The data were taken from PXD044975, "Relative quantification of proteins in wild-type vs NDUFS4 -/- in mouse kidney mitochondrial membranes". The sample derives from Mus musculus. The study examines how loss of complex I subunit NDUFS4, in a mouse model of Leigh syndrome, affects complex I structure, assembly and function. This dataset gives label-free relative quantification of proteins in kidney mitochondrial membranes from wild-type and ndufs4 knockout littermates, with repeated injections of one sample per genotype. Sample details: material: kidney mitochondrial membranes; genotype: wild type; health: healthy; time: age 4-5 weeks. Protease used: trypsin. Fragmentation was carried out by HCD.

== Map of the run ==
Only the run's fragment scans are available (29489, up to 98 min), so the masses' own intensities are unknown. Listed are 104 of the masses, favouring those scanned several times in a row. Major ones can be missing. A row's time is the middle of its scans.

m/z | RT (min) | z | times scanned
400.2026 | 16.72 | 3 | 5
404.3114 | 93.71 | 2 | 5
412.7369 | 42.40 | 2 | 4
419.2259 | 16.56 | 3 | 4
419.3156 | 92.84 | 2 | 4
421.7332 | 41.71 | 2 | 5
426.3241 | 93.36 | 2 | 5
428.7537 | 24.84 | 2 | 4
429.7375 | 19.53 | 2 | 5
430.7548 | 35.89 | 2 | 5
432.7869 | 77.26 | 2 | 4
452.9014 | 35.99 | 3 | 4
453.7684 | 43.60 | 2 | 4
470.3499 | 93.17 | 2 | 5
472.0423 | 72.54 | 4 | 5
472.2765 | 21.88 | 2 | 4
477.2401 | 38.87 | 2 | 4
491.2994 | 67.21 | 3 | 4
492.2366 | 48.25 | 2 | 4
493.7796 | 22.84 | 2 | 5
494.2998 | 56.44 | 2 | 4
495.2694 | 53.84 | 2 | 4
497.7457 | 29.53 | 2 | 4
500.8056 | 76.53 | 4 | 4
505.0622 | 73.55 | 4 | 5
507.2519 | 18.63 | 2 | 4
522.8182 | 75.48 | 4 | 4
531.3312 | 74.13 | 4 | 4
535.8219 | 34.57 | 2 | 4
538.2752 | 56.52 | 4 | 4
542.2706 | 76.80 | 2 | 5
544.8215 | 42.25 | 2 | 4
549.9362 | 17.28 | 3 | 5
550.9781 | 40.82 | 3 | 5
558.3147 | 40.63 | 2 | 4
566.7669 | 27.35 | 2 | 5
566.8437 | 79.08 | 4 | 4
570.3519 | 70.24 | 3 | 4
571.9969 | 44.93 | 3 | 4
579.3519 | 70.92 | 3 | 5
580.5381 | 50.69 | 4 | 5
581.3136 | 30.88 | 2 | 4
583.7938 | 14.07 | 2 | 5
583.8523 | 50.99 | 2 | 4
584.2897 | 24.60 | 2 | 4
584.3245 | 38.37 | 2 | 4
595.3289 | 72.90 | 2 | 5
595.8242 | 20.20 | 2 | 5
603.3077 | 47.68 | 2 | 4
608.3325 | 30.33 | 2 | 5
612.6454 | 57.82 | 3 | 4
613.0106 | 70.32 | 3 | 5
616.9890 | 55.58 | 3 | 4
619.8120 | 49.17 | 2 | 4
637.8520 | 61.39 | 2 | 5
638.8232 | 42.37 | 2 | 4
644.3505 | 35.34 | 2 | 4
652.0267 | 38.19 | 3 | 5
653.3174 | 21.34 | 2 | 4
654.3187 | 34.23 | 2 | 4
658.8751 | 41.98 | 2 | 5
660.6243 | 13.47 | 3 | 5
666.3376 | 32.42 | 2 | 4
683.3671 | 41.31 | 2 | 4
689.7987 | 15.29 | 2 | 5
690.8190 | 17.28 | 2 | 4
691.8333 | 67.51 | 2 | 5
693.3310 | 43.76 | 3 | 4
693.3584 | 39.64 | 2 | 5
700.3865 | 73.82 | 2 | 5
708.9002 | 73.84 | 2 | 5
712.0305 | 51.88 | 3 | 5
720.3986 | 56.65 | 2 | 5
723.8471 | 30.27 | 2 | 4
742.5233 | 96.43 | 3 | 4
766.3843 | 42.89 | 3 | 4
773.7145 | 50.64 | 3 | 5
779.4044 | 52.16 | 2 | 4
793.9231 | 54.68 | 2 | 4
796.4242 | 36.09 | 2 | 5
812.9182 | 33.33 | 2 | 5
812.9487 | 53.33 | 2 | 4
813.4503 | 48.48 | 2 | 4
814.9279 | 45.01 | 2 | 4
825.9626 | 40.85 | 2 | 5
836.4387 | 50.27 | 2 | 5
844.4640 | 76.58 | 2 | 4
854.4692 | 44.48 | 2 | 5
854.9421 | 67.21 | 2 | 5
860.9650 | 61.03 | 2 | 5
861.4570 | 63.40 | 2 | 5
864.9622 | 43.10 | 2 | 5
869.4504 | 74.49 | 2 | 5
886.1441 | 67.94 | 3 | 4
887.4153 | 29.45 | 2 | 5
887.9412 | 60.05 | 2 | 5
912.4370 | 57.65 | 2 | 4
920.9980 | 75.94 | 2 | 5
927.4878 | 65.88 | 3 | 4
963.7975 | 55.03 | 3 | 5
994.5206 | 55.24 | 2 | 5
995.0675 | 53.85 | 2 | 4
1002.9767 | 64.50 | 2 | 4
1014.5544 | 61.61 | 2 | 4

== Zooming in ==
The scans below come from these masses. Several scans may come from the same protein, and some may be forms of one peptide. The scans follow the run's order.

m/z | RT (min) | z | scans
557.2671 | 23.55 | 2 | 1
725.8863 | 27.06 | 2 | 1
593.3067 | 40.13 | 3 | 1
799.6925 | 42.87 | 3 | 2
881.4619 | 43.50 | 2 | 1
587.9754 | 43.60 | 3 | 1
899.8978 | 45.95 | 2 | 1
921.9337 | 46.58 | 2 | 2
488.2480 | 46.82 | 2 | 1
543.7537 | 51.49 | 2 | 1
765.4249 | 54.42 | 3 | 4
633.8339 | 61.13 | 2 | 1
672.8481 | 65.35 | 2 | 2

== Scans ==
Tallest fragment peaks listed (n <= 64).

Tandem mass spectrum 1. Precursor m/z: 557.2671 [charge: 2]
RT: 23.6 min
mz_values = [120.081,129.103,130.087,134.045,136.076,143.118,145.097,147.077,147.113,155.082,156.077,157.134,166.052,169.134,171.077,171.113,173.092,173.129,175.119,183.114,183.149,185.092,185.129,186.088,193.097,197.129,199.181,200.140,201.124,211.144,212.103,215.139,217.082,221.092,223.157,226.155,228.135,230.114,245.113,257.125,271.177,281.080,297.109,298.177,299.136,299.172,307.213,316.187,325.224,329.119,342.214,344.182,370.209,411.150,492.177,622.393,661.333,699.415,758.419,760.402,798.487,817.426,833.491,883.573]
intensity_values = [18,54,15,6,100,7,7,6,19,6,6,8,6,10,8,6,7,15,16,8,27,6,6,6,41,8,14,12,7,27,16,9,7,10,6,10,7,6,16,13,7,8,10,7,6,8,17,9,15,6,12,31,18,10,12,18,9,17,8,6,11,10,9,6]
Top hit: KGM[+15.9949]NTLVGYD, possible
Fragment assignments: y1 (134.045), y2 (297.109), b6 (661.333), b7 (760.402), b8 (817.426), imm. Y (136.076)

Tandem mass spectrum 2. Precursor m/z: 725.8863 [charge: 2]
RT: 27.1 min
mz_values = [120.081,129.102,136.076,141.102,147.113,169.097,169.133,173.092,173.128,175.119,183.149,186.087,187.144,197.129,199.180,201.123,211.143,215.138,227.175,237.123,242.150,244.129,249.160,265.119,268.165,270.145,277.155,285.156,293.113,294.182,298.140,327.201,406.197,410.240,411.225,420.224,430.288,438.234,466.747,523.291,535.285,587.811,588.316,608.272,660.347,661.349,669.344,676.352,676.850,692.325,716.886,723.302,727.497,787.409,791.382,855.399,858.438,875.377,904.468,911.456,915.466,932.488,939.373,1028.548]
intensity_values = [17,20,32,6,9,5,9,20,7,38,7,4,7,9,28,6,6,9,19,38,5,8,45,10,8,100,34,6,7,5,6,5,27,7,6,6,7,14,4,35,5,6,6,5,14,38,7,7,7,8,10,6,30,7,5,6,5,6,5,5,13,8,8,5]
Top hit: LYEIGAGTSEVRR, probable
Fragment assignments: y1 (175.119), y3 (430.288), y8^2 (438.234), y9 (932.488), y9^2 (466.747), y10^2 (523.291), y11^2 (587.811), y12^2 (669.344), b2 (277.155), b3 (406.197), y8-17 (858.438), y9-17 (915.466), y10-17 (1028.548), a2 (249.160), parent-18^2 (716.886), int GAG (186.087), int IGA (242.150), imm. Y (136.076), y11^2 13C (588.316)

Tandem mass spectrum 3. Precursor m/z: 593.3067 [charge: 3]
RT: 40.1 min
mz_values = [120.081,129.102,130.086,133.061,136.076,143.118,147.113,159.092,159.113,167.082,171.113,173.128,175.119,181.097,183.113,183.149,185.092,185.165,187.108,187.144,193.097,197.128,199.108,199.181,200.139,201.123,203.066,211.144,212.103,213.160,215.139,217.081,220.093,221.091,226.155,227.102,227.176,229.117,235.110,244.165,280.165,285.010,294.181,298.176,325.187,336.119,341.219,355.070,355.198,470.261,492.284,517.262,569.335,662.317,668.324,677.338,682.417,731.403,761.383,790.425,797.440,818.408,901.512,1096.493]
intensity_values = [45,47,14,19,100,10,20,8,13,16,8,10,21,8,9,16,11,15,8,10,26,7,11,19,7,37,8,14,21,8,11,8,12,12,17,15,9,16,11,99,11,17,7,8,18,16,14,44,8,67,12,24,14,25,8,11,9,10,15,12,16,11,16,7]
Top hit: KGM[+15.9949]N[+0.9840]TLVGYDLVPEPK, probable
Fragment assignments: y1 (147.113), y2 (244.165), y3^2 (187.108), y4 (470.261), y5 (569.335), y6 (682.417), y7 (797.440), b3^2 (167.082), b6 (662.317), b7 (761.383), b8 (818.408), b10 (1096.493), y1-18 (129.102), y1-17 (130.086), y2-18 (226.155), y3-18 (355.198), int GYD (336.119), imm. Y (136.076)

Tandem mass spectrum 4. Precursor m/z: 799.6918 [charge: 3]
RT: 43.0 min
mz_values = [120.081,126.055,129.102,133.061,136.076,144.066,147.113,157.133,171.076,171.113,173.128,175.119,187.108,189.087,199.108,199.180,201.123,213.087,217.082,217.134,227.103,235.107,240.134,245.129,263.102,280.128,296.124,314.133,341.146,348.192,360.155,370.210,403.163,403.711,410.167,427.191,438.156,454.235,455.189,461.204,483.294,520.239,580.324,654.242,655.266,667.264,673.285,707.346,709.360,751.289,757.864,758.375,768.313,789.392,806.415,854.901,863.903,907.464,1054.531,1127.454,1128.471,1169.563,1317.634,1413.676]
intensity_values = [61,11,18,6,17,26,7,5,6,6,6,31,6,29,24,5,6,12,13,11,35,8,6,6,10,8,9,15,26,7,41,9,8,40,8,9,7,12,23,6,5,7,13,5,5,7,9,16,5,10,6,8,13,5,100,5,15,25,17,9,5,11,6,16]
Top hit: DTPENNPDTPFDFTPENYKR, confident
Fragment assignments: y1 (175.119), y4 (580.324), y5 (709.360), y6 (806.415), y6^2 (403.711), y7 (907.464), y7^2 (454.235), y8 (1054.531), y9 (1169.563), y11 (1413.676), y11^2 (707.346), y12^2 (757.864), y14^2 (863.903), b2 (217.082), b3 (314.133), b7 (768.313), y6-17 (789.392), y14-18^2 (854.901), b3-18 (296.124), b6-17 (654.242), b7-17 (751.289), a2 (189.087), int TP-28 (171.113), int TP (199.108), int PD (213.087), int PF-28 (217.134), int PE (227.103), int FD-28 (235.107), int PF (245.129), int FD (263.102), int PEN (341.146), int PFD (360.155), int PENN (455.189), int DTPF (461.204), int PENNPD (667.264), int PDTPFD (673.285), imm. F (120.081), imm. Y (136.076)

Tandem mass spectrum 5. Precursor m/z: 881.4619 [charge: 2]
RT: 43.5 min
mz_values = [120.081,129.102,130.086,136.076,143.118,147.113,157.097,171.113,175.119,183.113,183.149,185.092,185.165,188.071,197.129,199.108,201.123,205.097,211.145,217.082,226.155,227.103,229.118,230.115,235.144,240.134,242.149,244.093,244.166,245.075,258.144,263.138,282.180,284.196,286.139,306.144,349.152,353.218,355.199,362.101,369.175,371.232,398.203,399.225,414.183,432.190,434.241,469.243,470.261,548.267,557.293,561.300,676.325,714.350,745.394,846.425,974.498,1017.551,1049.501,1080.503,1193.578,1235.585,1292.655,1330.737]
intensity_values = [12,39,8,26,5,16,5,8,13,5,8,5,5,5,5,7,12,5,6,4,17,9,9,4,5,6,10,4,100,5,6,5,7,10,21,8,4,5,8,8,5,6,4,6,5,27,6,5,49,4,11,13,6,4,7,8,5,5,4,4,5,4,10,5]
Against scan 3, this peptide measures about 15.99 Da lighter. The peaks in common include scan 3's y1, y2 and y4. Shifted by that mass: scan 3's b7 to 745.394, b10 to 1080.503.
Top hit: KGMN[+0.9840]TLVGYDLVPEPK, probable
Fragment assignments: y1 (147.113), y2 (244.166), y4 (470.261), y12 (1330.737), b4 (432.190), b7 (745.394), b10 (1080.503), b11 (1193.578), b12 (1292.655), y1-18 (129.102), y1-17 (130.086), y2-18 (226.155), y3-18 (355.199), b4-18 (414.183), int VG (157.097), int VP (197.129), int PE-28 (199.108), int DL-28 (201.123), int N[+0.9840]T (217.082), int PE (227.103), int DL (229.118), imm. Y (136.076)

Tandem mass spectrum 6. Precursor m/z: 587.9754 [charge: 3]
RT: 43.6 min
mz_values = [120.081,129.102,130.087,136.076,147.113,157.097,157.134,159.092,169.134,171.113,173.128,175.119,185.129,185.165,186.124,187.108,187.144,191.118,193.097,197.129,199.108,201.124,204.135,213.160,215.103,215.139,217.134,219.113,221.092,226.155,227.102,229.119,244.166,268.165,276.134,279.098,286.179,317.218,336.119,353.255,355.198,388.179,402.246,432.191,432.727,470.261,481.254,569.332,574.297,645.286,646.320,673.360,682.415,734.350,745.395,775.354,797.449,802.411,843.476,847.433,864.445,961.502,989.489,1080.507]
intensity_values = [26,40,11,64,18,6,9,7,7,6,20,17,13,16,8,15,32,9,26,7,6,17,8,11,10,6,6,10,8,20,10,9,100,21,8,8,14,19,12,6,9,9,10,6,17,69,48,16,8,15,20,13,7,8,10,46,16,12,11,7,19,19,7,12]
The same neutral mass as scan 5, at another charge and at about the same time. Recurring here: scan 5's b4, b7, b10, y1, y2 and y4.
Top hit: KGMN[+0.9840]TLVGYDLVPEPK, probable
Fragment assignments: y1 (147.113), y2 (244.166), y3^2 (187.108), y4 (470.261), y5 (569.332), y6 (682.415), y7 (797.449), b2 (186.124), b4 (432.191), b6 (646.320), b7 (745.395), b8 (802.411), b10 (1080.507), y1-18 (129.102), y1-17 (130.087), y2-18 (226.155), y3-18 (355.198), int GYD (336.119), imm. Y (136.076)

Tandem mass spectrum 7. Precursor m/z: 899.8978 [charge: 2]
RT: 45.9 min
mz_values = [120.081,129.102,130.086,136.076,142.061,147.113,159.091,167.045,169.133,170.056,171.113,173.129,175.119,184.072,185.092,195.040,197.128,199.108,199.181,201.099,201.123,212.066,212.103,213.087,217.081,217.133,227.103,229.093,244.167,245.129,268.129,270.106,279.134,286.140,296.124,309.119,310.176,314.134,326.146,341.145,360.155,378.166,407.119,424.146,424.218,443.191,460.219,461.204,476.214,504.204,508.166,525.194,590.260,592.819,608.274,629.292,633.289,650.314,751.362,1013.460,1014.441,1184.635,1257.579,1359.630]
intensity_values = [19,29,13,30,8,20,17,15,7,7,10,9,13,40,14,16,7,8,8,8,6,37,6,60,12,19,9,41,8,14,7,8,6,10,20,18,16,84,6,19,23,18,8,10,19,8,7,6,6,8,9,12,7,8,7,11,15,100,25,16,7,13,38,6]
Top hit: NNPDTPFDFTPENYK, confident
Fragment assignments: y1 (147.113), y2 (310.176), y3 (424.218), y5 (650.314), y6 (751.362), y8 (1013.460), y10 (1257.579), y10^2 (629.292), b2 (229.093), b3 (326.146), y1-18 (129.102), y1-17 (130.086), y5-17 (633.289), b2-17 (212.066), b3-17 (309.119), b4-17 (424.146), b5-17 (525.194), a2 (201.099), int TP-28 (171.113), int PD-28 (185.092), int TP (199.108), int NP (212.103), int PD (213.087), int DT (217.081), int PF-28 (217.133), int PE (227.103), int PF (245.129), int PDT-18 (296.124), int PDT (314.134), int PEN (341.145), int PFD (360.155), int DTPF (461.204), int PFDFT (608.274), imm. F (120.081), imm. Y (136.076)

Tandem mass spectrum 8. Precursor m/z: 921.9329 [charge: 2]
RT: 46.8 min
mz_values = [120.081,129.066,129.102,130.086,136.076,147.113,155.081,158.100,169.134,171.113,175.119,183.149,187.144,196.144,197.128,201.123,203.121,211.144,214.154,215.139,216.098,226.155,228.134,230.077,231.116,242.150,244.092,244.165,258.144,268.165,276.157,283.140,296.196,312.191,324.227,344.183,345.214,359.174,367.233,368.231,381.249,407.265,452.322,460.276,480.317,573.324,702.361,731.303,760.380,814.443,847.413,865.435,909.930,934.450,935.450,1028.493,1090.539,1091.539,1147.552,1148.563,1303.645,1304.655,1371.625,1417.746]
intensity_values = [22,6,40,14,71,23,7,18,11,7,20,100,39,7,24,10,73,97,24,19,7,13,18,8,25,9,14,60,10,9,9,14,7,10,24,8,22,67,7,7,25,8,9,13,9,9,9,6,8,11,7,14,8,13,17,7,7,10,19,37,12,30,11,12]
Top hit: MVQINDNYYEDLTPK, confident
Fragment assignments: y1 (147.113), y2 (244.165), y3 (345.214), y5 (573.324), y6 (702.361), y7 (865.435), y8 (1028.493), b2 (231.116), b3 (359.174), y1-18 (129.102), y1-17 (130.086), y2-18 (226.155), y7-18 (847.413), a2 (203.121), int LTP (312.191), imm. Y (136.076)

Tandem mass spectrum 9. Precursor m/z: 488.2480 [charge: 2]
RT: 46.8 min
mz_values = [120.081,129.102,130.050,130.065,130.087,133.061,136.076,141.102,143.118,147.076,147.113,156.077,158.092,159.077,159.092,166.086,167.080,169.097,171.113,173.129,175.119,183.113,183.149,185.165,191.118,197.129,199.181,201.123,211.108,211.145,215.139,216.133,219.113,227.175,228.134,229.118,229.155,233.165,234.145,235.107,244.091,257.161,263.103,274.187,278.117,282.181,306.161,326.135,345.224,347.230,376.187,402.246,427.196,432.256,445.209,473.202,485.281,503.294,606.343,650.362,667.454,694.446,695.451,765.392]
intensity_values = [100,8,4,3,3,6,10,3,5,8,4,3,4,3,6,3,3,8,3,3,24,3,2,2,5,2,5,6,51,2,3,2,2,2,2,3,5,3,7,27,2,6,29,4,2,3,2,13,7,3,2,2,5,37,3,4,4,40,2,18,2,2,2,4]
Top hit: LN[-17.0265]DFASAVR, likely
Fragment assignments: y1 (175.119), y2 (274.187), y3 (345.224), y4 (432.256), y5 (503.294), y6 (650.362), y7 (765.392), b2 (211.108), b3 (326.135), b4 (473.202), y1-17 (158.092), y2-17 (257.161), y5-18 (485.281), a2 (183.113), a4 (445.209), int AV-28 (143.118), int AS (159.077), int AV (171.113), int FA-28 (191.118), int FA (219.113), int DF-28 (235.107), int DF (263.103), imm. F (120.081)

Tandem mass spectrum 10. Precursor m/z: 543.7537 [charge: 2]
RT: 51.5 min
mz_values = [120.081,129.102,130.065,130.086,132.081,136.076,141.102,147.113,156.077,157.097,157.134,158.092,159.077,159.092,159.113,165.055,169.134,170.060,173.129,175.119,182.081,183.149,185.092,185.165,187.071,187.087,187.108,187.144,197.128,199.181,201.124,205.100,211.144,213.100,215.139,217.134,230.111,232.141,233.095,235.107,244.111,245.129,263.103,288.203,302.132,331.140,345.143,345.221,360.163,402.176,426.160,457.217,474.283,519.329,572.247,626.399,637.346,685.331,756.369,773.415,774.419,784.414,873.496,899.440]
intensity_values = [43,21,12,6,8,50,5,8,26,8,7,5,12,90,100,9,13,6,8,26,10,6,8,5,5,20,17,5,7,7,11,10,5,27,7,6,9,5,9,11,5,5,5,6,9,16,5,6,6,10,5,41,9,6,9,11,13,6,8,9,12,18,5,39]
Top hit: SGWAIDPFGH, confident
Fragment assignments: y1 (156.077), y2 (213.100), y3 (360.163), y4 (457.217), y5 (572.247), y6 (685.331), y7 (756.369), b3 (331.140), b4 (402.176), imm. F (120.081), imm. W (159.092)

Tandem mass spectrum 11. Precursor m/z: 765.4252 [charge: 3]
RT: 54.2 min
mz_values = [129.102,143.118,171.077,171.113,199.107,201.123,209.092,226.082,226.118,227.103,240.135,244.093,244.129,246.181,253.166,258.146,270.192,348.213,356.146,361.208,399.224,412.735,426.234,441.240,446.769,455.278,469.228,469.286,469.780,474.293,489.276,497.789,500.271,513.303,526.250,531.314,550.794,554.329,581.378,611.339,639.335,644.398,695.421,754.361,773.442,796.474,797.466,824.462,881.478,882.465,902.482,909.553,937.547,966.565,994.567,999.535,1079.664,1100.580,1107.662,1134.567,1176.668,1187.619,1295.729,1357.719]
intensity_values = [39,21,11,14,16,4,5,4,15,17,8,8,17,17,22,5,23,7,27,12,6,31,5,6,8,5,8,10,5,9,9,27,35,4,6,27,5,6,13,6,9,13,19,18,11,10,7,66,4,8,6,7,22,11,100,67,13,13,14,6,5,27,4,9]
Top hit: LRPTLNELGISTPEELGLDKV, confident
Fragment assignments: y2 (246.181), y3 (361.208), y4 (474.293), y5 (531.314), y6 (644.398), y7 (773.442), y8 (902.482), y9 (999.535), y9^2 (500.271), y10 (1100.580), y10^2 (550.794), y11 (1187.619), y13 (1357.719), b2 (270.192), b5 (581.378), b6 (695.421), b6^2 (348.213), b7 (824.462), b7^2 (412.735), b8 (937.547), b9 (994.567), b9^2 (497.789), b10 (1107.662), b10^2 (554.329), b12 (1295.729), y5-18 (513.303), b2-17 (253.166), b9-17^2 (489.276), b11-18 (1176.668), a8 (909.553), int LG-28 (143.118), int LG (171.113), int PT (199.107), int IS (201.123), int PE-18 (209.092), int NE-18 (226.082), int PE (227.103), int GIS-18 (240.135), int NE (244.093), int DK (244.129), int GIS (258.146), int PEE (356.146), int ISTP (399.224), int PTLN (426.234), int PEEL (469.228), int PEELG (526.250), int PEELGL (639.335)

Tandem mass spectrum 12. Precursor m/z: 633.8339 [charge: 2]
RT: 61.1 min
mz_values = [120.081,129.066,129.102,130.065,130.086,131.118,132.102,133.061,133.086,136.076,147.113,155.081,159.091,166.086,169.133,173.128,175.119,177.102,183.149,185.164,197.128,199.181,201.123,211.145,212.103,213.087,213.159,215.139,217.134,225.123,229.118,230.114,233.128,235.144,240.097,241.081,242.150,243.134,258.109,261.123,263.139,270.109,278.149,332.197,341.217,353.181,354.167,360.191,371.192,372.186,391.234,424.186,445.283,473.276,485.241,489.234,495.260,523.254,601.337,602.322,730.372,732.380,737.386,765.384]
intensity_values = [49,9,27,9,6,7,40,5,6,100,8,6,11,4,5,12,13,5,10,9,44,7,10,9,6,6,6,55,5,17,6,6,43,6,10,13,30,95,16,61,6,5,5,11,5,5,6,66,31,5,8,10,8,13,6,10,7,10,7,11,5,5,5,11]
Top hit: EIYPYVIQEL, unlikely
Fragment assignments: y1 (132.102), b2 (243.134), b6 (765.384), y3-18 (371.192), b2-18 (225.123), b4-18 (485.241), a2 (215.139), a6 (737.386), int VIQ (341.217), int PYV (360.191), int YPY (424.186), int PYVI (473.276), int YPYV (523.254), int PYVIQ (601.337), int PYVIQE (730.372), imm. Y (136.076)

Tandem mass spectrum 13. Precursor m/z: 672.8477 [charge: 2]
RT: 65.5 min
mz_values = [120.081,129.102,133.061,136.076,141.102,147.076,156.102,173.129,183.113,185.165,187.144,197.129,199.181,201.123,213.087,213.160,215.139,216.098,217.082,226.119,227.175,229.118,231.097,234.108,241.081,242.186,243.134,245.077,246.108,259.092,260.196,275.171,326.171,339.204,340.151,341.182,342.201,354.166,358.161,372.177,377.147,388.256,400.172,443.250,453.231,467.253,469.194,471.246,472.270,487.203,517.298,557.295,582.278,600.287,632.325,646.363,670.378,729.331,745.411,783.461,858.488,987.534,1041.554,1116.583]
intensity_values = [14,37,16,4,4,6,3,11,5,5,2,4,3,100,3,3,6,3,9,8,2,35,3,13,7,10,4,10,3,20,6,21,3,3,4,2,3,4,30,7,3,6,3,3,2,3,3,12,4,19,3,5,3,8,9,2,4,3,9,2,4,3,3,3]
Top hit: DIEEIIDELKAG, confident
Fragment assignments: y2 (147.076), y3 (275.171), y4 (388.256), y5 (517.298), y6 (632.325), y7 (745.411), y8 (858.488), y9 (987.534), y10 (1116.583), b2 (229.118), b3 (358.161), b4 (487.203), b5 (600.287), b3-18 (340.151), b4-18 (469.194), b5-18 (582.278), a2 (201.123), int II-28 (199.181), int IE-28 (215.139), int DE-28 (217.082), int II (227.175), int EE-28 (231.097), int EE-18 (241.081), int LK (242.186), int IE (243.134), int DE (245.077), int EE (259.092), int IID (342.201), int IEE-18 (354.166), int IEE (372.177), int EIID (471.246)

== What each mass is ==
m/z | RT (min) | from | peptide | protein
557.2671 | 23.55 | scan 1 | KGM[+15.9949]NTLVGYD (uncertain) | Cox5a, if the peptide is right
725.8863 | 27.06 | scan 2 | LYEIGAGTSEVRR | Ivd
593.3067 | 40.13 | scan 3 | KGM[+15.9949]N[+0.9840]TLVGYDLVPEPK | Cox5a
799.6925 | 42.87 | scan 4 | DTPENNPDTPFDFTPENYKR | Ndufv2
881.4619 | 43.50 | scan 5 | KGMN[+0.9840]TLVGYDLVPEPK | Cox5a
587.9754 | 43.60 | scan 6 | KGMN[+0.9840]TLVGYDLVPEPK | Cox5a
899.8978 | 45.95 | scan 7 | NNPDTPFDFTPENYK | Ndufv2
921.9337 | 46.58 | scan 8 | MVQINDNYYEDLTPK | Ndufv2
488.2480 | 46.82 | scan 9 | LN[-17.0265]DFASAVR (uncertain) | Cox5a, if the peptide is right
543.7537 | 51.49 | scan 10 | SGWAIDPFGH | Man2a1
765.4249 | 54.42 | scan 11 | LRPTLNELGISTPEELGLDKV | Cox5a
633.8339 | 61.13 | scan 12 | EIYPYVIQEL (only a guess) | Cox5a, if the peptide is right
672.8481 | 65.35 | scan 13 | DIEEIIDELKAG | Ndufv2

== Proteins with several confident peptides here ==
- Scans 3, 5, 6 and 11: 2 peptides of Cytochrome c oxidase subunit 5A, mitochondrial (Cox5a, P12787). These scans cover residues 68-83 and 126-146 of its 146 residues. Scans 1, 9 and 12 may belong here too.
- Scans 4, 7, 8 and 13: 4 peptides of NADH dehydrogenase [ubiquinone] flavoprotein 2, mitochondrial (Ndufv2, Q9D6J6). These scans cover residues 42-61 and 184-210 of its 248 residues.